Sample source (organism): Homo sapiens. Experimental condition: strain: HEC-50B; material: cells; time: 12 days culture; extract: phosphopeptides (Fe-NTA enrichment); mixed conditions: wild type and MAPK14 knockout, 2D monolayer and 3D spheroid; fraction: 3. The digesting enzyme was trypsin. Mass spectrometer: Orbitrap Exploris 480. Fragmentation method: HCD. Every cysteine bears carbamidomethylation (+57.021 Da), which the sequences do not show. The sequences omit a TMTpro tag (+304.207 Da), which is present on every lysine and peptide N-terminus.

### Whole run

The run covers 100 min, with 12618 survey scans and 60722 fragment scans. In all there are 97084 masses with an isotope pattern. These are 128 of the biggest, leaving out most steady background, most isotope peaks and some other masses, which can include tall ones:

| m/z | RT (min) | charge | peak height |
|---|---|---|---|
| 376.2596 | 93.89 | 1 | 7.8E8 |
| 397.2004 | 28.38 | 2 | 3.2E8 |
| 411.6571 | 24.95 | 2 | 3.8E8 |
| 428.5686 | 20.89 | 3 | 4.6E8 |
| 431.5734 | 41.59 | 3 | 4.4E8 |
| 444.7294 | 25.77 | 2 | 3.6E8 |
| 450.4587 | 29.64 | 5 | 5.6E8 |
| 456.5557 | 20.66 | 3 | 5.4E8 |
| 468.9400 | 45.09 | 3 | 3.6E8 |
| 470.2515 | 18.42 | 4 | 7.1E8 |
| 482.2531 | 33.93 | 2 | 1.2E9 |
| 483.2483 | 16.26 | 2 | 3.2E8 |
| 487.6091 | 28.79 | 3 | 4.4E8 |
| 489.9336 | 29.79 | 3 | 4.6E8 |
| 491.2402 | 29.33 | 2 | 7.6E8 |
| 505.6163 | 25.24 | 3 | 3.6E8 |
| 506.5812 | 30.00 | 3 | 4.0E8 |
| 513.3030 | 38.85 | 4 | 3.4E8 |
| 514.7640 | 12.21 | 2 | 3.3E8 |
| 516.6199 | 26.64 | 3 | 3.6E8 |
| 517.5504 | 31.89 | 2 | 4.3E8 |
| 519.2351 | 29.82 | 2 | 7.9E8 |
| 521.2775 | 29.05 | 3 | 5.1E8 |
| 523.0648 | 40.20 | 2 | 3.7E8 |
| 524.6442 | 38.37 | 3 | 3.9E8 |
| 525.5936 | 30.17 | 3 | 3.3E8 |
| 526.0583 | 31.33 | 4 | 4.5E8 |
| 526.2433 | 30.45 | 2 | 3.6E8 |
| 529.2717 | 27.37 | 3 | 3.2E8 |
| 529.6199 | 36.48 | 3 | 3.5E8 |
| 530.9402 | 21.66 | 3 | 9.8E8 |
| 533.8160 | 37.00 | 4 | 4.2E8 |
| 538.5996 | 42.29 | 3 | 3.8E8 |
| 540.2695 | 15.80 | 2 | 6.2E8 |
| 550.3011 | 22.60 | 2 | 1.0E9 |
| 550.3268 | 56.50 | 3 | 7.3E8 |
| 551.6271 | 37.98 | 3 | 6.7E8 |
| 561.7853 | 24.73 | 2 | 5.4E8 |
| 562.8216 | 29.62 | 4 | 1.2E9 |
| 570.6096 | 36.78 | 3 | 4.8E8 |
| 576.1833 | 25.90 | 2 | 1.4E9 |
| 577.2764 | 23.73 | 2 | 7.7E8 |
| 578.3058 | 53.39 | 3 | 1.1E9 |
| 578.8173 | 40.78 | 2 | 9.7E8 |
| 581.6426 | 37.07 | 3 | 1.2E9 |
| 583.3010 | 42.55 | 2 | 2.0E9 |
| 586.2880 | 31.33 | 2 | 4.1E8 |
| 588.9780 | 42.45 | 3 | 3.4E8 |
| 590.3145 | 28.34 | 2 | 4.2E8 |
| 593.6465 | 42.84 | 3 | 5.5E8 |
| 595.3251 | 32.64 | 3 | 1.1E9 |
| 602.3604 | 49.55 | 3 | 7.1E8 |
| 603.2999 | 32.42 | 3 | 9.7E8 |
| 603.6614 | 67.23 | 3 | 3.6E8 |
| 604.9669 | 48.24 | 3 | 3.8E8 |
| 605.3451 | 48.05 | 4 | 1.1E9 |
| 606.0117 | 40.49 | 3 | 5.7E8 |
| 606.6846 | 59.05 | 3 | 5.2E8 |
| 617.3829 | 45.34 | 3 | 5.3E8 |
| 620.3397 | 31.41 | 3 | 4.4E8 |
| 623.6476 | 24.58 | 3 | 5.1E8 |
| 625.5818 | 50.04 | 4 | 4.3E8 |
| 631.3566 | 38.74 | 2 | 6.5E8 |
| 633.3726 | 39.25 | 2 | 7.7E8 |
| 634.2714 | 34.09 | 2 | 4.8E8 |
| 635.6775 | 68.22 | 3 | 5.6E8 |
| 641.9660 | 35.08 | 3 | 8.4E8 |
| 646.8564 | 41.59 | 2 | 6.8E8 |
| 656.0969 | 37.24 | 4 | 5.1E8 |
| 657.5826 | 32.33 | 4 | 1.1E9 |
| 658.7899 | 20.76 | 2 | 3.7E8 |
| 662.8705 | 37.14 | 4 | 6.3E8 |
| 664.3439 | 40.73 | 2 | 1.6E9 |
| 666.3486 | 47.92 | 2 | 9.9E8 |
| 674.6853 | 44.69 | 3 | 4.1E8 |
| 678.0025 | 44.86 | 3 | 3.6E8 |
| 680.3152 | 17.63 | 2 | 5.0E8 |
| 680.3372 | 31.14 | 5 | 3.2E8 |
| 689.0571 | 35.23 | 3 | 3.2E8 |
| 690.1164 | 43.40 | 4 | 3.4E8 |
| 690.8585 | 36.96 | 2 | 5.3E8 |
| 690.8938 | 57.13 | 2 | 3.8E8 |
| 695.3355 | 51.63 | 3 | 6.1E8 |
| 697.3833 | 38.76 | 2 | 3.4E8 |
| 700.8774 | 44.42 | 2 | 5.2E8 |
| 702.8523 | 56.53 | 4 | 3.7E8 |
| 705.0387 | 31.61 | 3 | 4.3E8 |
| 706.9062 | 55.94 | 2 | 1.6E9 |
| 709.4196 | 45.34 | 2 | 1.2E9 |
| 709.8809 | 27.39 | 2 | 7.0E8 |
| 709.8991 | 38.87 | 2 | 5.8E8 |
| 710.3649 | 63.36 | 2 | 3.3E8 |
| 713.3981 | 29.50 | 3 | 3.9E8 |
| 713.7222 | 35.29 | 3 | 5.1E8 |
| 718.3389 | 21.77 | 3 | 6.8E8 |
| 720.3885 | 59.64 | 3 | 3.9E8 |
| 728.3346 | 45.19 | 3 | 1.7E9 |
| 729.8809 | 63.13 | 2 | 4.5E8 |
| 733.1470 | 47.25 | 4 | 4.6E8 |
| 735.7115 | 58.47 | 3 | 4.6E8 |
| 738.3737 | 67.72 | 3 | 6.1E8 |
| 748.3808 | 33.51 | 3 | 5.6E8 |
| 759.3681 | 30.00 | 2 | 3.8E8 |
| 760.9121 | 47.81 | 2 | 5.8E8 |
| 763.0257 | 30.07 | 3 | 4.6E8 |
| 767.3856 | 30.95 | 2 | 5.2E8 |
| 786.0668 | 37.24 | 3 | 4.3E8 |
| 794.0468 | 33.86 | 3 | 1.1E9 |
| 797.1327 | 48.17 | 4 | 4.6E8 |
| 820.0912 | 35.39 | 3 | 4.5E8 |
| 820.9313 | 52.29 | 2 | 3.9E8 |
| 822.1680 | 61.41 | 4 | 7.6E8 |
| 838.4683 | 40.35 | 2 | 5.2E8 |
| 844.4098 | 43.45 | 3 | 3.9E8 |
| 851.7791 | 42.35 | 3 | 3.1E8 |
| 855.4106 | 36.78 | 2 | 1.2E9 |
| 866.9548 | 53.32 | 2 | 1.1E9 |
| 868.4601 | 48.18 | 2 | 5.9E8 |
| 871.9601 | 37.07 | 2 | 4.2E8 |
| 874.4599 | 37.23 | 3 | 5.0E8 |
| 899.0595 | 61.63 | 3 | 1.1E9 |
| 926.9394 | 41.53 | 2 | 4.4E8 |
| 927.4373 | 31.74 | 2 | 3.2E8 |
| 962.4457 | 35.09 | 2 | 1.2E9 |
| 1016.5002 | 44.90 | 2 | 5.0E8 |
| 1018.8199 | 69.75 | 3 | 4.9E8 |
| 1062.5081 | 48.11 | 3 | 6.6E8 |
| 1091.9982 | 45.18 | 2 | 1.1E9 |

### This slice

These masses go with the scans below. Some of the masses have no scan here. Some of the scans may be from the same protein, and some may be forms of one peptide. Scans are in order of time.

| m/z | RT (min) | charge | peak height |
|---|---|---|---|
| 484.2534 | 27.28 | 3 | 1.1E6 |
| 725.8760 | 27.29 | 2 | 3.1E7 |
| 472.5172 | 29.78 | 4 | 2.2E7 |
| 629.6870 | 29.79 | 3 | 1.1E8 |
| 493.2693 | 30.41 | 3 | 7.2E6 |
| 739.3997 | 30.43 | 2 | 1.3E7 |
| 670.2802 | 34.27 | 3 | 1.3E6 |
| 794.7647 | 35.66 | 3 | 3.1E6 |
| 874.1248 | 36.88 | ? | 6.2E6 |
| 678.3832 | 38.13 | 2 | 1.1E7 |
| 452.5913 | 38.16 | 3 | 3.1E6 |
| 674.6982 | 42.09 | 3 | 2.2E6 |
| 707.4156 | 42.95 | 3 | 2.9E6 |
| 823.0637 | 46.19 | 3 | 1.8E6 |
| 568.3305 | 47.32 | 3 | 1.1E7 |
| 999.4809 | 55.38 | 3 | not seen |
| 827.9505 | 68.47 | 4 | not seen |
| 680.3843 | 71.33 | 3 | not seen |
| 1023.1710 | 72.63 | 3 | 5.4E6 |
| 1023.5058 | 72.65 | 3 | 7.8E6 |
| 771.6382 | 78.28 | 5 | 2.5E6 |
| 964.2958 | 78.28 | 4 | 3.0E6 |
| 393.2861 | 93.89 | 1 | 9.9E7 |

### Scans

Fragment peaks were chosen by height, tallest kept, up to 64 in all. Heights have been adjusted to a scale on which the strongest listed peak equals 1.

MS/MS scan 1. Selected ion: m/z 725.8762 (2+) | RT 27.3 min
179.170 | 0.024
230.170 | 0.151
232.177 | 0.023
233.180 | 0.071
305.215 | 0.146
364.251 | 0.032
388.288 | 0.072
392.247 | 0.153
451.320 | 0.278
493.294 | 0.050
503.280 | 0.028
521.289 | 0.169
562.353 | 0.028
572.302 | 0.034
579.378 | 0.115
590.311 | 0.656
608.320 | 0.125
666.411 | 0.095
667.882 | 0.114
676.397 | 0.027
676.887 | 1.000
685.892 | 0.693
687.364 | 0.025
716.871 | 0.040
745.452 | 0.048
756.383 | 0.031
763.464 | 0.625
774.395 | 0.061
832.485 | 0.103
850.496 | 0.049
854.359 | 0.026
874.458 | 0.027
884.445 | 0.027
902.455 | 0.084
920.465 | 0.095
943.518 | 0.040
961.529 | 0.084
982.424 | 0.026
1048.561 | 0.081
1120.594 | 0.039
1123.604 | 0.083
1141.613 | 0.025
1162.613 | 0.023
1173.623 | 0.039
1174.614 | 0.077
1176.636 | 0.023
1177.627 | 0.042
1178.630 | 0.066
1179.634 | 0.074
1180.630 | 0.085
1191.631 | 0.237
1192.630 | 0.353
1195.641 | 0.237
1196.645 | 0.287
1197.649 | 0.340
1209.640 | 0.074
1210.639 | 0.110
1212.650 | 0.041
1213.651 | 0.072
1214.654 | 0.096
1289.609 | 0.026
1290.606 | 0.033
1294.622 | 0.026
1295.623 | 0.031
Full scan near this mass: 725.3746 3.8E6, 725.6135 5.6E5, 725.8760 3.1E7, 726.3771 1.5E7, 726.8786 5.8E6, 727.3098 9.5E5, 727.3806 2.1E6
What each peak is:
- 451.320: y1
- 579.378: y2
- 666.411: y3
- 763.464: y4
- 392.247: b1
- 521.289: b2
- 562.353: y2-17
- 745.452: y4-18
- 832.485: y5-98
- 961.529: y6-98
- 503.280: b2-18
- 590.311: b3-98
- 687.364: b4-98
- 774.395: b5-98
- 854.359: b5-18
- 902.455: b6-98
- 982.424: b6-18
- 364.251: a1
- 493.294: a2
- 676.887: precursor-98^2+
- 716.871: precursor-18^2+
- 305.215: intact tag
Top candidate: SES(ph)PSQK (confidence 99%)

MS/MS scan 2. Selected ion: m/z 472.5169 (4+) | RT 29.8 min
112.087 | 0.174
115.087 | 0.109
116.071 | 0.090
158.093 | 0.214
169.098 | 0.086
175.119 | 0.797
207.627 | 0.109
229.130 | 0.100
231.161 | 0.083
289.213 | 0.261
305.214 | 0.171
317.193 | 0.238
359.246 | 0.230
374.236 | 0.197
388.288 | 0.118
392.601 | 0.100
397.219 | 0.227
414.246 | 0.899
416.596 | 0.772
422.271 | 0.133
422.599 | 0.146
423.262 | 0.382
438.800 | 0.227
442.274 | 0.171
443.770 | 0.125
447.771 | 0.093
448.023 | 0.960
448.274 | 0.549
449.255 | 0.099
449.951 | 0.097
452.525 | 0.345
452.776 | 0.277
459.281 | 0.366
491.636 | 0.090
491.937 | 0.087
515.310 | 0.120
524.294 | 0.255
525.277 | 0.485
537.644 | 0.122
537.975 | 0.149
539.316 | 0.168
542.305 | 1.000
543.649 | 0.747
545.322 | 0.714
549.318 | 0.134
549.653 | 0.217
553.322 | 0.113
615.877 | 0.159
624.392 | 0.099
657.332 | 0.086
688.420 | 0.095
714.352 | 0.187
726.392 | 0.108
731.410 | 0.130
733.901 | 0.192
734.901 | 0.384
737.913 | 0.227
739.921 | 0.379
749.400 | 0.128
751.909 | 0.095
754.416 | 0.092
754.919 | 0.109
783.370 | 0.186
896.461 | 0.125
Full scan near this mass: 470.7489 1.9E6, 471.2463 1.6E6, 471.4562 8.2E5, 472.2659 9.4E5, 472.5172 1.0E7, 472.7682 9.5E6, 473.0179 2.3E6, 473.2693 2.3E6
What each peak is:
- 175.119: y1
- 317.193: y3
- 414.246: y4
- 207.627: y4^2+
- 542.305: y5
- 657.332: y6
- 714.352: y7
- 231.161: b1^2+
- 449.255: b6^3+
- 491.937: b7^3+
- 524.294: b8^3+
- 158.093: y1-17
- 229.130: y2-17
- 397.219: y4-17
- 525.277: y5-17
- 783.370: y8-98
- 896.461: y9-98
- 438.800: b2-17^2+
- 624.392: b6-98^2+
- 688.420: b7-98^2+
- 448.023: precursor-98^4+
- 169.098: int(PA)
- 112.087: imm(R-17)
- 305.214: intact tag
- 448.274: precursor-98^4+ isotope
Top candidate: RKLS(ph)GDQPAAR (confidence 99%)

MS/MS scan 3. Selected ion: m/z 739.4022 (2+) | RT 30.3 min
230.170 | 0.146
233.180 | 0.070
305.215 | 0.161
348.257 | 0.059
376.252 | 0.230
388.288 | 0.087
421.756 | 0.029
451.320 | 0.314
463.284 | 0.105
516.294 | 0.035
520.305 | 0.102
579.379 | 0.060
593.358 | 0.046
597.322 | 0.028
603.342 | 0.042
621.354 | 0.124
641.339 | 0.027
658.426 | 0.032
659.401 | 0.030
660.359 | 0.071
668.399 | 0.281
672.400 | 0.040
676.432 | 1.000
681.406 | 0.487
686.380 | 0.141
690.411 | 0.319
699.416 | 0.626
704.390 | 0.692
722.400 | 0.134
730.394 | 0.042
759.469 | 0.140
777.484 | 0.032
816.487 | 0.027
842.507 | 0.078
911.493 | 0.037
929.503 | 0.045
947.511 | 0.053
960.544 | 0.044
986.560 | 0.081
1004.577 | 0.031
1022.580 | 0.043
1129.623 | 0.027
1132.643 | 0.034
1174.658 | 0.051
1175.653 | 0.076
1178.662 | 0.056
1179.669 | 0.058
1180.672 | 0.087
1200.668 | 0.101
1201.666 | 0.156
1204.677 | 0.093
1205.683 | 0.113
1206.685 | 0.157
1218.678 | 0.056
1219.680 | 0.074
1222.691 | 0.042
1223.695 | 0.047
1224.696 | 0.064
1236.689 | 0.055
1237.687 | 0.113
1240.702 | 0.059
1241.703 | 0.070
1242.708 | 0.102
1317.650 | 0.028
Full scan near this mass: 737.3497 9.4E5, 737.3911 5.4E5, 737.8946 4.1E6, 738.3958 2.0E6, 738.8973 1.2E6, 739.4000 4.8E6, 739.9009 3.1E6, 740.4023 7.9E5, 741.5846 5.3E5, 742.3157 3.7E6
What each peak is:
- 451.320: y1
- 579.379: y2
- 676.432: y3
- 376.252: b1
- 463.284: b2
- 520.305: b3
- 621.354: b4
- 658.426: y3-18
- 659.401: y3-17
- 759.469: y4-98
- 1004.577: y7-98
- 603.342: b4-18
- 704.390: b5-98
- 929.503: b7-98
- 348.257: a1
- 593.358: a4
- 690.411: precursor-98^2+
- 730.394: precursor-18^2+
- 305.215: intact tag
Top candidate: ASGTT(ph)PQK (confidence 99%)

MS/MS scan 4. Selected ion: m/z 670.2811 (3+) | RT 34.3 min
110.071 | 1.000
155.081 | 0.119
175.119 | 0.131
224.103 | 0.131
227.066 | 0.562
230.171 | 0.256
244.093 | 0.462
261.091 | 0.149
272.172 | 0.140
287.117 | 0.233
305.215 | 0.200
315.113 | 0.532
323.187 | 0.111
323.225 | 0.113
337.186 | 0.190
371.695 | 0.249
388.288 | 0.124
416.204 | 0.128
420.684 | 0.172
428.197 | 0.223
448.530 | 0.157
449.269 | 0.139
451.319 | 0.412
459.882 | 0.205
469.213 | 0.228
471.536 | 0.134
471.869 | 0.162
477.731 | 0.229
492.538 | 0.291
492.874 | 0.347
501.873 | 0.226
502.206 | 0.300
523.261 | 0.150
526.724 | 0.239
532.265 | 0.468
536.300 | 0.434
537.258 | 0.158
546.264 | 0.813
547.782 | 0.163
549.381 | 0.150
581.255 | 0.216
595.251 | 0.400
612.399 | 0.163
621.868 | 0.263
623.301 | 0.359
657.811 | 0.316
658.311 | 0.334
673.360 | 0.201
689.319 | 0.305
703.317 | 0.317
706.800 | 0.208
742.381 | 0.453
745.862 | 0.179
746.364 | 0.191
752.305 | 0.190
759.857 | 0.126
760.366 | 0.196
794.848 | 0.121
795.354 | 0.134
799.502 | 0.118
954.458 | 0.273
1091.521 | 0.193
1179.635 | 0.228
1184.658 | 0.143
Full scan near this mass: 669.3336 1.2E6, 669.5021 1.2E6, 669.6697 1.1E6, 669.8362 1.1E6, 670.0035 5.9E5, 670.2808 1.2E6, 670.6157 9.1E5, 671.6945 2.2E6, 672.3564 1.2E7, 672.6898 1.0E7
What each peak is:
- 449.269: b2
- 536.300: b3
- 673.360: b4
- 337.186: b4^2+
- 420.684: b5^2+
- 469.213: b6^2+
- 526.724: b7^2+
- 595.251: b8^2+
- 752.305: b11^2+
- 244.093: y2-18
- 742.381: b5-98
- 371.695: b5-98^2+
- 954.458: b7-98
- 477.731: b7-98^2+
- 1091.521: b8-98
- 546.264: b8-98^2+
- 623.301: b10-98^2+
- 703.317: b11-98^2+
- 759.857: b12-98^2+
- 155.081: int(PG)
- 261.091: int(ME)
- 315.113: int(PGC)
- 428.197: int(PGCL)
- 110.071: imm(H)
- 305.215: intact tag
Top candidate: GSSHS(ph)PDHPGCLMEN (confidence 99%)

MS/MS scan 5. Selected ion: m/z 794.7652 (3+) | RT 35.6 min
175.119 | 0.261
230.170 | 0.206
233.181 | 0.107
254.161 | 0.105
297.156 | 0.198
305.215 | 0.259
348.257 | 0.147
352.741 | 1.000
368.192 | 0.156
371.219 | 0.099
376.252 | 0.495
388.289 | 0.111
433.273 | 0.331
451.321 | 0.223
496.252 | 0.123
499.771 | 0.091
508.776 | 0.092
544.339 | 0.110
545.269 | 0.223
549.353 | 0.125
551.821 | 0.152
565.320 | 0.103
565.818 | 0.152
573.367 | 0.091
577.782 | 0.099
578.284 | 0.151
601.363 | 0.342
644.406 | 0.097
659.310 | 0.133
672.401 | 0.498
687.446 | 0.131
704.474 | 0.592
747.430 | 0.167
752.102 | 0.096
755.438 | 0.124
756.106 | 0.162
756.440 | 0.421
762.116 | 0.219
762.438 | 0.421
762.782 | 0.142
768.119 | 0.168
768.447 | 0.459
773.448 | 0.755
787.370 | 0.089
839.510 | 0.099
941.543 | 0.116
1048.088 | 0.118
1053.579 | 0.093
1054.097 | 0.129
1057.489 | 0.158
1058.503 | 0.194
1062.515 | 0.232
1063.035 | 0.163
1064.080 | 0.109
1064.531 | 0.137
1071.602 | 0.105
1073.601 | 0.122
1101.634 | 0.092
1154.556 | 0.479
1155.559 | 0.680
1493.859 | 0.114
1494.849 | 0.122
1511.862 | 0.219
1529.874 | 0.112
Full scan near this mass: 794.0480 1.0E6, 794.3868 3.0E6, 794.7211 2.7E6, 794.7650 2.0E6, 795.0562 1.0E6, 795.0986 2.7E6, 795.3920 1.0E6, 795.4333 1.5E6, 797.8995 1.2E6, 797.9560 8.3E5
What each peak is:
- 451.321: y1
- 704.474: y3
- 352.741: y3^2+
- 376.252: b1
- 433.273: b2
- 601.363: b4
- 672.401: b5
- 773.448: b6
- 941.543: b8
- 687.446: y3-17
- 1511.862: y12-98
- 756.440: y12-98^2+
- 755.438: b6-18
- 348.257: a1
- 573.367: a4
- 644.406: a5
- 254.161: int(PR)
- 297.156: int(PAQ)
- 368.192: int(PAQA)
- 496.252: int(PAQAQ)
- 305.215: intact tag
Top candidate: AGPAATPAQAQAAST(ph)PRK (confidence 85%)

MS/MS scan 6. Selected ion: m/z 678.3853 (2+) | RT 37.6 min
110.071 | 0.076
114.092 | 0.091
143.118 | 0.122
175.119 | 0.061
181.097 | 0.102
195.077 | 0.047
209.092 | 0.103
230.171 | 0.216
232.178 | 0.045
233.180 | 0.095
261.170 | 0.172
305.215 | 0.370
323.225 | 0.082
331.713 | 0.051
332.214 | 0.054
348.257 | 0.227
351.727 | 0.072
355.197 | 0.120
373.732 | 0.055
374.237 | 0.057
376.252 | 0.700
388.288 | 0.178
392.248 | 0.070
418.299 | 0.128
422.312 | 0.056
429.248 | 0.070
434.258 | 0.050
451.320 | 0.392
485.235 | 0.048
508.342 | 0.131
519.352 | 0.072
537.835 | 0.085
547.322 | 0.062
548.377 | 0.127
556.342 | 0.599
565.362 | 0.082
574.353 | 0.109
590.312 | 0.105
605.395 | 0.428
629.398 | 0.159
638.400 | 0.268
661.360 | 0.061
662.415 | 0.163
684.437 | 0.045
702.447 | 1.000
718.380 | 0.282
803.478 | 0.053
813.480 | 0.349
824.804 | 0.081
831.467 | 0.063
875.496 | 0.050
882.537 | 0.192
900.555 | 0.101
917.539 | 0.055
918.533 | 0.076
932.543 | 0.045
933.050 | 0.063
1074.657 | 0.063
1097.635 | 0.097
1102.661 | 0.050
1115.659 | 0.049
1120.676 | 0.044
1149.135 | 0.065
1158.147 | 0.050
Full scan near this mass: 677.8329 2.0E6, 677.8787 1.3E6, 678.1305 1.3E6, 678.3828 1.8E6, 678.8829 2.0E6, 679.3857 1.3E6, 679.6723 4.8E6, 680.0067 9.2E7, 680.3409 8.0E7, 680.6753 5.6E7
What each peak is:
- 451.320: y1
- 508.342: y2
- 605.395: y3
- 702.447: y4
- 351.727: y4^2+
- 376.252: b1
- 684.437: y4-18
- 882.537: y6-98
- 556.342: b3-98
- 348.257: a1
- 629.398: precursor-98^2+
- 305.215: intact tag
Top candidate: APT(ph)PPGK (confidence 98%)

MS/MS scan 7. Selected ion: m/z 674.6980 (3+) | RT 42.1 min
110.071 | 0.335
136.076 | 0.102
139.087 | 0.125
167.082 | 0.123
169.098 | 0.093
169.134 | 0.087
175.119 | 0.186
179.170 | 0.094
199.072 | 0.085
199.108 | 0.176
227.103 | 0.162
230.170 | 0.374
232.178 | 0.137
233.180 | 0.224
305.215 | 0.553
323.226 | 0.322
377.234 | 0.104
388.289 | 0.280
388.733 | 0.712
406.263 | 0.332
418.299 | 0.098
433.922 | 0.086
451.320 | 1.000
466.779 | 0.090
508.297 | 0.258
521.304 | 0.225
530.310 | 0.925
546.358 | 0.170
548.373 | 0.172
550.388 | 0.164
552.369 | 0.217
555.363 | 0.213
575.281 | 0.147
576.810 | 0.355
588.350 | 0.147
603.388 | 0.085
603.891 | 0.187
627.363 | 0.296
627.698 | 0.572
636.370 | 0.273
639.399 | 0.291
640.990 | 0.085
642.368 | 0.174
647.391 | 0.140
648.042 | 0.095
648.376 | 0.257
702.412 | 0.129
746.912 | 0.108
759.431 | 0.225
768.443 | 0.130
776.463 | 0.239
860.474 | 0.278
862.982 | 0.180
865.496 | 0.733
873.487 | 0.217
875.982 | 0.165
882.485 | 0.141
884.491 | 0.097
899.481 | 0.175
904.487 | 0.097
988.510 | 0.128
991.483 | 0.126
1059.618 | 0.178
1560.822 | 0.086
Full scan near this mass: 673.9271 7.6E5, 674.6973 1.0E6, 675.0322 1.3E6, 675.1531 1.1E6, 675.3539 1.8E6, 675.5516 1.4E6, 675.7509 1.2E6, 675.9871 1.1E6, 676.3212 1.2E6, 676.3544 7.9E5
What each peak is:
- 451.320: y1
- 552.369: y2
- 639.399: y3
- 768.443: y4
- 865.496: y5
- 776.463: b4
- 388.733: b4^2+
- 759.431: b4-17
- 1059.618: b7-98
- 530.310: b7-98^2+
- 305.215: intact tag
Top candidate: SRLDVTT(ph)PESTK (confidence 75%) or SRLDVT(ph)TPESTK (confidence 25%)

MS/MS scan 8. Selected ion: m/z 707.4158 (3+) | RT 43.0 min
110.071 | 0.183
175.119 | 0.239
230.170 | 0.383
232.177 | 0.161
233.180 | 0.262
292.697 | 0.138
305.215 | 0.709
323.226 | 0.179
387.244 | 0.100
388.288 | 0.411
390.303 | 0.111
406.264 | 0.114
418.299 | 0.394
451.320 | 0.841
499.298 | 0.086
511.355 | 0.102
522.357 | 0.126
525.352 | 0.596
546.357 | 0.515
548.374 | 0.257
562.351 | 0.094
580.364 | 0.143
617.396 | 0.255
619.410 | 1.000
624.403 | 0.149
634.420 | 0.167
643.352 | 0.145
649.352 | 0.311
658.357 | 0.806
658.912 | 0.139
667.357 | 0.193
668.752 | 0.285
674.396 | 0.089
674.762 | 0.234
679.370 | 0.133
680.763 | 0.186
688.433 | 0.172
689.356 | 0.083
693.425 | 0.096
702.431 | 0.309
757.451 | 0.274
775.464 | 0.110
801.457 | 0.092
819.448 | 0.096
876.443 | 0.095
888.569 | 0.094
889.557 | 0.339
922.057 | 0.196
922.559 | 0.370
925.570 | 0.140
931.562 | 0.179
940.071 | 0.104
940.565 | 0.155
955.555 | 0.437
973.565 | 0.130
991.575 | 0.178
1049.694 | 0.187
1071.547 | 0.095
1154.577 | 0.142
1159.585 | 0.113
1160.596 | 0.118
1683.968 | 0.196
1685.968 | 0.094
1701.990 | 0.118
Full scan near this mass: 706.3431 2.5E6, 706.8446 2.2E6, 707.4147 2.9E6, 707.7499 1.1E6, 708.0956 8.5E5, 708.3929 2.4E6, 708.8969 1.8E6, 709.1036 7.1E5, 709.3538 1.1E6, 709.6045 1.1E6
What each peak is:
- 451.320: y1
- 522.357: y2
- 619.410: y3
- 1071.547: y7
- 418.299: b1
- 546.357: b2
- 617.396: b3
- 1049.694: b4
- 525.352: b4^2+
- 624.403: b6^2+
- 688.433: y4-98
- 775.464: y5-98
- 973.565: y7-98
- 658.912: b7-18^2+
- 702.431: b8-98^2+
- 390.303: a1
- 674.762: precursor-98^3+
- 305.215: intact tag
Top candidate: LQAKPTSS(ph)PAK (confidence 65%) or LQAKPTS(ph)SPAK (confidence 30%)

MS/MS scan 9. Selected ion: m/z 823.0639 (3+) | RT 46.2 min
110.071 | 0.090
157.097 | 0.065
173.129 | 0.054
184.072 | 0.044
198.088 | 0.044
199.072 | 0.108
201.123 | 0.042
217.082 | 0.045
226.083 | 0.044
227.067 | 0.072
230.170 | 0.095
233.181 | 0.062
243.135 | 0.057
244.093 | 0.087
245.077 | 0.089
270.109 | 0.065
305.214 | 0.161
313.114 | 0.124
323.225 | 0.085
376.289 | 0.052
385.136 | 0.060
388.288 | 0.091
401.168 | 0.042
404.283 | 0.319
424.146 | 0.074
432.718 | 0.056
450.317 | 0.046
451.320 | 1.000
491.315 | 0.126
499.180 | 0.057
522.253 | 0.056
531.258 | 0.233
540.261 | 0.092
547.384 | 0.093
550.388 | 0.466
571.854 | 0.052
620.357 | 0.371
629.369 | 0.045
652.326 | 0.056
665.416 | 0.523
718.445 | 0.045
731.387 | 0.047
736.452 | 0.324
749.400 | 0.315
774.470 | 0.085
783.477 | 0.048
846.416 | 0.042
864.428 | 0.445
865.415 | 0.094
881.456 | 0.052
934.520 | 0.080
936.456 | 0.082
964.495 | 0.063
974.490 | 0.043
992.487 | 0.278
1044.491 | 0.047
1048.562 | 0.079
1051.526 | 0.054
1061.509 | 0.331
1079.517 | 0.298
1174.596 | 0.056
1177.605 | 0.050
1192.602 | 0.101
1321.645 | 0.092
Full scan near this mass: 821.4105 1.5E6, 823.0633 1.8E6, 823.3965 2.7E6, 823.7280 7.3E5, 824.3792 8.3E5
What each peak is:
- 451.320: y1
- 550.388: y2
- 665.416: y3
- 736.452: y4
- 404.283: b1
- 491.315: b2
- 620.357: b3
- 749.400: b4
- 864.428: b5
- 992.487: b6
- 1079.517: b7
- 1192.602: b8
- 1321.645: b9
- 718.445: y4-18
- 934.520: y6-98
- 1048.562: y7-98
- 1177.605: y8-98
- 731.387: b4-18
- 846.416: b5-18
- 1061.509: b7-18
- 1174.596: b8-18
- 376.289: a1
- 964.495: a6
- 1051.526: a7
- 173.129: int(SL-28)
- 199.072: int(SE-18)
- 201.123: int(SL)
- 217.082: int(SE)
- 227.067: int(ED-18)
- 243.135: int(LE)
- 244.093: int(DQ)
- 245.077: int(ED)
- 305.214: intact tag
Top candidate: VSEEDQSLENS(ph)EADVK (confidence 99%)

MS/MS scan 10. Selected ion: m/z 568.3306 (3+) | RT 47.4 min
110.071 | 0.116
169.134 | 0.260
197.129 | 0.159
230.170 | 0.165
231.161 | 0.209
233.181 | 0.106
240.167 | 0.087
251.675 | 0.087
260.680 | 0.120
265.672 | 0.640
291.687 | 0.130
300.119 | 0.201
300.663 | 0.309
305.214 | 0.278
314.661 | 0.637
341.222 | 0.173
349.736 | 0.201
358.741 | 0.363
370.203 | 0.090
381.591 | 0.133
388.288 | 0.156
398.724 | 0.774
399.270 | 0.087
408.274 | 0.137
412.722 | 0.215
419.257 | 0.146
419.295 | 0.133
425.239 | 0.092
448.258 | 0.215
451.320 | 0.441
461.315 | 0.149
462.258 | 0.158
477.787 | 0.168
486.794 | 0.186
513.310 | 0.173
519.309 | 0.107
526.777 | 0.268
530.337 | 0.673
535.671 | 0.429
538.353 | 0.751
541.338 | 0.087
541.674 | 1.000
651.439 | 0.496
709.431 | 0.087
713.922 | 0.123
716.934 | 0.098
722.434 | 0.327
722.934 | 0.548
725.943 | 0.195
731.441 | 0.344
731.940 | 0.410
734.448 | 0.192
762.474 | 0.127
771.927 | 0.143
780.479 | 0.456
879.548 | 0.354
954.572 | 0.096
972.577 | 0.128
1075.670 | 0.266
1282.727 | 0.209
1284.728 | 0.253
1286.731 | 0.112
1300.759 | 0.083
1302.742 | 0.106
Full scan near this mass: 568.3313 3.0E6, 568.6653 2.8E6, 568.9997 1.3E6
What each peak is:
- 451.320: y1
- 538.353: y2
- 651.439: y3
- 780.479: y4
- 879.548: y5
- 1075.670: y7
- 461.315: b1
- 231.161: b1^2+
- 314.661: b2^2+
- 412.722: b4^2+
- 462.258: b5^2+
- 526.777: b6^2+
- 762.474: y4-18
- 530.337: b2-98
- 265.672: b2-98^2+
- 954.572: b6-98
- 477.787: b6-98^2+
- 535.671: precursor-98^3+
- 169.134: int(PV-28)
- 197.129: int(PV)
- 425.239: int(PVVE)
- 305.214: intact tag
Top candidate: RS(ph)PVVELSK (confidence 99%)

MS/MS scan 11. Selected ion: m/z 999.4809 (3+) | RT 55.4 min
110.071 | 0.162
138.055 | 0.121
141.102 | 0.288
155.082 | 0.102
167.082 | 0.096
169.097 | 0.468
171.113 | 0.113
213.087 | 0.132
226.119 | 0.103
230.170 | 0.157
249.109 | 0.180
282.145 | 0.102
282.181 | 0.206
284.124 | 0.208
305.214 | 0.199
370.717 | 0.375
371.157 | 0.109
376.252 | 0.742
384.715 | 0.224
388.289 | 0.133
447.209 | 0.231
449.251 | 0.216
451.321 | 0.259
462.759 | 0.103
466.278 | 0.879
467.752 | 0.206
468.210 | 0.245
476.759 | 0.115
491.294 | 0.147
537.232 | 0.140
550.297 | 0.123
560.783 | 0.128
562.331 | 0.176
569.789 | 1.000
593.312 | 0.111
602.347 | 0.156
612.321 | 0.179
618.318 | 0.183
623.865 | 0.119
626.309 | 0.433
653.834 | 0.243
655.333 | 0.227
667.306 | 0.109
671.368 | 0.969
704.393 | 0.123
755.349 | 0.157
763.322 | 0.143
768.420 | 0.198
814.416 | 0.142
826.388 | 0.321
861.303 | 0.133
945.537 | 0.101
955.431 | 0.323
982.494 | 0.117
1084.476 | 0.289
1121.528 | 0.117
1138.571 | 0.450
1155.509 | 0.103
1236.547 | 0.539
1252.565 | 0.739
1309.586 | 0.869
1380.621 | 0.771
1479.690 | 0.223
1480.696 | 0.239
What each peak is:
- 466.278: y4
- 626.309: y5
- 755.349: y6
- 826.388: y7
- 955.431: y8
- 1084.476: y9
- 1155.509: y10
- 1252.565: y11
- 1309.586: y12
- 1380.621: y13
- 1479.690: y14
- 376.252: b1
- 602.347: b3
- 1121.528: b8
- 1236.547: b9
- 449.251: y4-17
- 671.368: b4-98
- 768.420: b5-98
- 1138.571: b9-98
- 141.102: int(PA-28)
- 155.082: int(GP)
- 169.097: int(PA)
- 171.113: int(VA)
- 213.087: int(DP)
- 226.119: int(AGP)
- 282.145: int(PPS)
- 282.181: int(PAL)
- 284.124: int(ADP)
- 371.157: int(PSAD)
- 468.210: int(PPSAD)
- 305.214: intact tag
- 1480.696: y14 isotope
Top candidate: APES(ph)PPSADPALVAGPAEEAECPPPR (confidence 90%)

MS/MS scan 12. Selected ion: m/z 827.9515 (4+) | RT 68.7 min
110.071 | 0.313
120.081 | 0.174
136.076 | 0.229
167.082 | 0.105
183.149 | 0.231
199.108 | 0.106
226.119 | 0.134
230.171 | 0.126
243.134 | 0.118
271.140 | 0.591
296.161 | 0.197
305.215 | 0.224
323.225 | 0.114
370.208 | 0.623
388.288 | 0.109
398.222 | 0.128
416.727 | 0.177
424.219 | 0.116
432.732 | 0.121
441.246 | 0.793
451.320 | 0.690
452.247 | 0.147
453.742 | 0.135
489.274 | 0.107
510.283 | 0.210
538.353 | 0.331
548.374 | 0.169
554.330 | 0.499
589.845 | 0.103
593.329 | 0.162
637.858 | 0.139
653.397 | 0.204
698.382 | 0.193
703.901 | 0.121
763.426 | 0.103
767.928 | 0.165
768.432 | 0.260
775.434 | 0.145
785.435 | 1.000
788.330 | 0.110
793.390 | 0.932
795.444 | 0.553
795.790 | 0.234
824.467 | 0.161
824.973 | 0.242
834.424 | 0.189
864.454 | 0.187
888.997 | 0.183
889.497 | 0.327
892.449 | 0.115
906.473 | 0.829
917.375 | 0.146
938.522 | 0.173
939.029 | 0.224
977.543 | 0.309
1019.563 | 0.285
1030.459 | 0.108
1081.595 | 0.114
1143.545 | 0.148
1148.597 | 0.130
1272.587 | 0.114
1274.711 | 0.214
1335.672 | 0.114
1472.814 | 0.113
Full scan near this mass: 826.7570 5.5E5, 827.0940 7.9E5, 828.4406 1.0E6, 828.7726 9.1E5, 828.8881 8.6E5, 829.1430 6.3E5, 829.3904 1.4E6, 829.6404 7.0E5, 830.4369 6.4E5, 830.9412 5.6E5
What each peak is:
- 451.320: y1
- 538.353: y2
- 589.845: y9^2+
- 703.901: y11^2+
- 767.928: y12^2+
- 824.467: y13^2+
- 888.997: y14^2+
- 938.522: y15^2+
- 793.390: b4
- 906.473: b5
- 1019.563: b6
- 1148.597: b7
- 305.215: intact tag
- 768.432: y12^2+ isotope
- 824.973: y13^2+ isotope
- 889.497: y14^2+ isotope
- 939.029: y15^2+ isotope
Top candidate: EETEIIEGEVVEIQIDRPATGTGSK (confidence 99%)

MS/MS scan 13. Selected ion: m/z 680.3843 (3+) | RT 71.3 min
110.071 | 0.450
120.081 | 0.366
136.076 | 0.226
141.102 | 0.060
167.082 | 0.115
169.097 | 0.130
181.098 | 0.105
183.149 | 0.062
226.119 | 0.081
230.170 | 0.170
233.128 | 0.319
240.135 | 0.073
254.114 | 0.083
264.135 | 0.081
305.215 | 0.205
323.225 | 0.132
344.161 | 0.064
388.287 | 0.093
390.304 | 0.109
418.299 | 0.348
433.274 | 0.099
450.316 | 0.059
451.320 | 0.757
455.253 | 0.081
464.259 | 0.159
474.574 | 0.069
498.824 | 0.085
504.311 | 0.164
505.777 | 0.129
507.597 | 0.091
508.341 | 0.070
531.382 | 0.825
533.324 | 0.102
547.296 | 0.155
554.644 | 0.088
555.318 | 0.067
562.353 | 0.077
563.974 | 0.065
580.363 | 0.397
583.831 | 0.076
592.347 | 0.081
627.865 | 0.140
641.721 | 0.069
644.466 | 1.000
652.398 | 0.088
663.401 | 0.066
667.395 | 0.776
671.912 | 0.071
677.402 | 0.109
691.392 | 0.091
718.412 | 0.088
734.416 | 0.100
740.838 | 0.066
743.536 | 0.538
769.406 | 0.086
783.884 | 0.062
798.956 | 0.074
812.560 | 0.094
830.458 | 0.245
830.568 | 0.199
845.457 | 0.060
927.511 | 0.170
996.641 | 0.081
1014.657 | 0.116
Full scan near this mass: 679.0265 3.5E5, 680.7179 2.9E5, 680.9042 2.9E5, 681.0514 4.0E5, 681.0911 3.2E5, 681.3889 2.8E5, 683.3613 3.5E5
What each peak is:
- 451.320: y1
- 580.363: y2
- 667.395: y3
- 830.458: y4
- 927.511: y5
- 464.259: y5^2+
- 418.299: b1
- 531.382: b2
- 644.466: b3
- 743.536: b4
- 830.568: b5
- 562.353: y2-18
- 455.253: y5-18^2+
- 505.777: y6-98^2+
- 812.560: b5-18
- 1014.657: b7-98
- 390.304: a1
- 136.076: imm(Y)
- 305.215: intact tag
Top candidate: LLIVSTT(ph)PYSEK (confidence 95%)

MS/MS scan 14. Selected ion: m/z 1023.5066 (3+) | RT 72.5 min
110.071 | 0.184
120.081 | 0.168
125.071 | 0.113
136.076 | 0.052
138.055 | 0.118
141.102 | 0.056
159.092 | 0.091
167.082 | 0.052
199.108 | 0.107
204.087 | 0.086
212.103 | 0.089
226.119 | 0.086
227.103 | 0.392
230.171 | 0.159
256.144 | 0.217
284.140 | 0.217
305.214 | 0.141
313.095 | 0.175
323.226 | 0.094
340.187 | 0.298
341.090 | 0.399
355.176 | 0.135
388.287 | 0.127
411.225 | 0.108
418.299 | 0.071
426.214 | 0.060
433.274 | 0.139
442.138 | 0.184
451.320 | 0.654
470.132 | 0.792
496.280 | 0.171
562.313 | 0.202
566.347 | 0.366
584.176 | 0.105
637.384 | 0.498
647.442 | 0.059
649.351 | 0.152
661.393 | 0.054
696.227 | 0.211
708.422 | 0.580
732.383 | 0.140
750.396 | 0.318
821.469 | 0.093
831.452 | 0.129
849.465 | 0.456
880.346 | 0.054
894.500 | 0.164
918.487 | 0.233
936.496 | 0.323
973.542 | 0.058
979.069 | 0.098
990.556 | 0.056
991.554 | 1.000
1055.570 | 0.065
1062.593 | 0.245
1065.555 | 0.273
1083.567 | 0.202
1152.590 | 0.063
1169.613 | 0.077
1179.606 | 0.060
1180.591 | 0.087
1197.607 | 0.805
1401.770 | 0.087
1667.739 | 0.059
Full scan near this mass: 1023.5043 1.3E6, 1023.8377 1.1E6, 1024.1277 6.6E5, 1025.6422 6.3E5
What each peak is:
- 451.320: y1
- 566.347: y2
- 637.384: y3
- 708.422: y4
- 894.500: y5
- 991.554: y6
- 496.280: y6^2+
- 1062.593: y7
- 1401.770: y10
- 433.274: b1
- 562.313: b2
- 649.351: b3
- 750.396: b4
- 849.465: b5
- 936.496: b6
- 1083.567: b7
- 1197.607: b8
- 973.542: y6-18
- 732.383: b4-18
- 831.452: b5-18
- 918.487: b6-18
- 1065.555: b7-18
- 1179.606: b8-18
- 1180.591: b8-17
- 821.469: a5
- 1055.570: a7
- 1169.613: a8
- 199.108: int(EP-28)
- 212.103: int(NP)
- 227.103: int(EP)
- 256.144: int(PW-28)
- 284.140: int(PW)
- 313.095: int(PY(ph)-28)
- 340.187: int(PEL)
- 341.090: int(PY(ph))
- 355.176: int(APW)
- 411.225: int(PELA)
- 426.214: int(APWA)
- 470.132: int(PY(ph)E)
- 584.176: int(NPY(ph)E)
- 696.227: int(PY(ph)EPE)
- 120.081: imm(F)
- 136.076: imm(Y)
- 159.092: imm(W)
- 305.214: intact tag
Top candidate: QESTVSFNPY(ph)EPELAPWAADK selected as M+1 (confidence 99%)

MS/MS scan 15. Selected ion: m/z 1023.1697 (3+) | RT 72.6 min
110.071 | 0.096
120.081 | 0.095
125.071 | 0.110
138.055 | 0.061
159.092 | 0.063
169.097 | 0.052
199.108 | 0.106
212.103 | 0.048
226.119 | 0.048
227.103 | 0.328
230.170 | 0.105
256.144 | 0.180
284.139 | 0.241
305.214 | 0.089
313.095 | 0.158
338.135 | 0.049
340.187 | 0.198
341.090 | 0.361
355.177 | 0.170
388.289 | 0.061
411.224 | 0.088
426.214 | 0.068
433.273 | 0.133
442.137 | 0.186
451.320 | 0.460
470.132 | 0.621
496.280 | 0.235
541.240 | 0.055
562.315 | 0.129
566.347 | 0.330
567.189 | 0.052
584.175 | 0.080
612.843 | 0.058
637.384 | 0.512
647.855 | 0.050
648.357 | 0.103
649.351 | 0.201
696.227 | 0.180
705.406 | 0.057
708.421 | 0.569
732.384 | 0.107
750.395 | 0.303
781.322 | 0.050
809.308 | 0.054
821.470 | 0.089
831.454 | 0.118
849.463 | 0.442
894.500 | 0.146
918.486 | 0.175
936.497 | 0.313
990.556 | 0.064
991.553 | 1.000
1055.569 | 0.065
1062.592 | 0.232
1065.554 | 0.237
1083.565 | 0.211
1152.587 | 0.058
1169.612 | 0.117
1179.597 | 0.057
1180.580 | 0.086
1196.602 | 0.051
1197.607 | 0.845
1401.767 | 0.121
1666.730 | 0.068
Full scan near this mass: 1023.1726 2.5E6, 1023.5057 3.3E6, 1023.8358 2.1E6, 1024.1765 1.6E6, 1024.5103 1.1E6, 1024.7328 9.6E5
What each peak is:
- 451.320: y1
- 566.347: y2
- 637.384: y3
- 708.421: y4
- 894.500: y5
- 991.553: y6
- 496.280: y6^2+
- 1062.592: y7
- 1401.767: y10
- 433.273: b1
- 562.315: b2
- 649.351: b3
- 750.395: b4
- 849.463: b5
- 936.497: b6
- 1083.565: b7
- 1197.607: b8
- 1666.730: b11
- 732.384: b4-18
- 831.454: b5-18
- 918.486: b6-18
- 1065.554: b7-18
- 1179.597: b8-18
- 1180.580: b8-17
- 821.470: a5
- 1055.569: a7
- 1169.612: a8
- 169.097: int(AP)
- 199.108: int(EP-28)
- 212.103: int(NP)
- 227.103: int(EP)
- 256.144: int(PW-28)
- 284.139: int(PW)
- 313.095: int(PY(ph)-28)
- 340.187: int(PEL)
- 341.090: int(PY(ph))
- 355.177: int(APW)
- 411.224: int(PELA)
- 426.214: int(APWA)
- 470.132: int(PY(ph)E)
- 541.240: int(PWAAD)
- 567.189: int(PY(ph)EP)
- 584.175: int(NPY(ph)E)
- 696.227: int(PY(ph)EPE)
- 809.308: int(PY(ph)EPEL)
- 120.081: imm(F)
- 159.092: imm(W)
- 305.214: intact tag
Top candidate: QESTVSFNPY(ph)EPELAPWAADK (confidence 99%)

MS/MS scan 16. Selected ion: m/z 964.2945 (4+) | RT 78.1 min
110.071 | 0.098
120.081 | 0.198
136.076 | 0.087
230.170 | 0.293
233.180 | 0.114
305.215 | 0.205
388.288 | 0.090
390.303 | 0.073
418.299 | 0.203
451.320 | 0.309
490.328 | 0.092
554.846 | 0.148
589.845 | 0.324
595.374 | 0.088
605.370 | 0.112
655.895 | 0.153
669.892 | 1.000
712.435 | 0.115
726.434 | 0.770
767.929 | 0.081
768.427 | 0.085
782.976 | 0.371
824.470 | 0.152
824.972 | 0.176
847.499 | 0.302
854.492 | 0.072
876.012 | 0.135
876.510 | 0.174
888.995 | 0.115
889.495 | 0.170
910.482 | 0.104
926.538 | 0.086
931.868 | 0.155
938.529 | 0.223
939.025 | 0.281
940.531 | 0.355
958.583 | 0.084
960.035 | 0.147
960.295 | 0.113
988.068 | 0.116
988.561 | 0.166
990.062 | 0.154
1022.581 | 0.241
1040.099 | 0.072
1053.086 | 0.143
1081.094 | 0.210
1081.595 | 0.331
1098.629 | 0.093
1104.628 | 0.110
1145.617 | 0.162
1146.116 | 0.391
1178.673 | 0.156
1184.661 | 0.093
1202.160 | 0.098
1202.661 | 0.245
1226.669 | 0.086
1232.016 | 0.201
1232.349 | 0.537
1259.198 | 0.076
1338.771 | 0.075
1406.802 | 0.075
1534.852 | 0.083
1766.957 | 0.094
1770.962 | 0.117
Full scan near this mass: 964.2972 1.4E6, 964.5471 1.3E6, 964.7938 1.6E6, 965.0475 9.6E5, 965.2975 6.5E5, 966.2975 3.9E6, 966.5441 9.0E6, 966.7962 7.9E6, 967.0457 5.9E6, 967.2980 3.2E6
Compared with scan 12, the neutral mass is about 545.37 Da heavier. Shared peaks include that scan's y1, y9^2+, y12^2+, y13^2+, y14^2+ and y15^2+. Shifted by that mass: scan 12's b4 to 1338.771 (b6 here).
What each peak is:
- 451.320: y1
- 595.374: y3
- 854.492: y6
- 1022.581: y8
- 1178.673: y9
- 589.845: y9^2+
- 1406.802: y11
- 1534.852: y12
- 767.929: y12^2+
- 824.470: y13^2+
- 888.995: y14^2+
- 938.529: y15^2+
- 988.068: y16^2+
- 1081.094: y18^2+
- 1145.617: y19^2+
- 1202.160: y20^2+
- 418.299: b1
- 490.328: b3^2+
- 554.846: b4^2+
- 605.370: b5^2+
- 1338.771: b6
- 669.892: b6^2+
- 726.434: b7^2+
- 782.976: b8^2+
- 847.499: b9^2+
- 876.012: b10^2+
- 940.531: b11^2+
- 990.062: b12^2+
- 390.303: a1
- 960.035: precursor-17^4+
- 305.215: intact tag
- 768.427: y12^2+ isotope
- 824.972: y13^2+ isotope
- 876.510: b10^2+ isotope
- 889.495: y14^2+ isotope
- 939.025: y15^2+ isotope
- 988.561: y16^2+ isotope
- 1081.595: y18^2+ isotope
- 1146.116: y19^2+ isotope
- 1202.661: y20^2+ isotope
Top candidate: IKEETEIIEGEVVEIQIDRPATGTGSK (confidence 99%)

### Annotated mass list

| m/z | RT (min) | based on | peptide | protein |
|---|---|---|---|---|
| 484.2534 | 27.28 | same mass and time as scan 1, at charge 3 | SES(ph)PSQK | TCOF1 |
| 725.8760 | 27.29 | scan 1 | SES(ph)PSQK | TCOF1 |
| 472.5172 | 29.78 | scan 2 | RKLS(ph)GDQPAAR | TCOF1 |
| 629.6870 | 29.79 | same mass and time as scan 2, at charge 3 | RKLS(ph)GDQPAAR | TCOF1 |
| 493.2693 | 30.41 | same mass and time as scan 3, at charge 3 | ASGTT(ph)PQK | TCOF1 |
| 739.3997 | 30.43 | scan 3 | ASGTT(ph)PQK | TCOF1 |
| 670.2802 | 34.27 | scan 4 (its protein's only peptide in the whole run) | GSSHS(ph)PDHPGCLMEN | SNUPN (rests on one peptide) |
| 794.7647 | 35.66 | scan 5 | AGPAATPAQAQAAST(ph)PRK | TCOF1 |
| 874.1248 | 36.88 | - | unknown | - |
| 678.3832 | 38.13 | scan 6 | APT(ph)PPGK | TCOF1 (or a close relative) |
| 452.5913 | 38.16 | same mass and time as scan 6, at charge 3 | APT(ph)PPGK | TCOF1 (or a close relative) |
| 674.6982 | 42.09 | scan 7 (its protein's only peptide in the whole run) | SRLDVTT(ph)PESTK (site uncertain) | a variant or close relative of SPIRE1 (rests on one peptide) |
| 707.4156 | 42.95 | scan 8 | LQAKPTSS(ph)PAK (site uncertain) | TCOF1 |
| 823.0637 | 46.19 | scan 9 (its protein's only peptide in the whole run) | VSEEDQSLENS(ph)EADVK | ABCA2 (rests on one peptide) |
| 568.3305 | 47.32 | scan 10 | RS(ph)PVVELSK | GRK2 |
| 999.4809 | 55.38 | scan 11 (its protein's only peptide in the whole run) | APES(ph)PPSADPALVAGPAEEAECPPPR | POLR2M (rests on one peptide) |
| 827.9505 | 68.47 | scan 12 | EETEIIEGEVVEIQIDRPATGTGSK | RUVBL2 |
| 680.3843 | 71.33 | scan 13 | LLIVSTT(ph)PYSEK | RUVBL2 |
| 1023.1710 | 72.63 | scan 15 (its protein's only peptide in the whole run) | QESTVSFNPY(ph)EPELAPWAADK | SYK (rests on one peptide) |
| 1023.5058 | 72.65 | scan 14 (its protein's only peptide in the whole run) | QESTVSFNPY(ph)EPELAPWAADK selected as M+1 | SYK (rests on one peptide) |
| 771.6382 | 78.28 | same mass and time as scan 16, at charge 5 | IKEETEIIEGEVVEIQIDRPATGTGSK | RUVBL2 |
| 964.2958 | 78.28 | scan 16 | IKEETEIIEGEVVEIQIDRPATGTGSK | RUVBL2 |
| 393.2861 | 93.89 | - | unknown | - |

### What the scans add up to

- Scans 1, 2, 3, 5, 6 and 8: 6 peptides of Treacle protein (TCOF1, Q13428). These scans cover residues 576-586, 912-918, 969-986, 1266-1273, 1347-1357 and 1469-1475 of its 1488 residues. 1 of the peptides could also come from a close relative.
- Scans 12, 13 and 16: 3 peptides of RuvB-like 2 (RUVBL2, Q9Y230). These scans cover residues 131-157 and 354-365 of its 463 residues.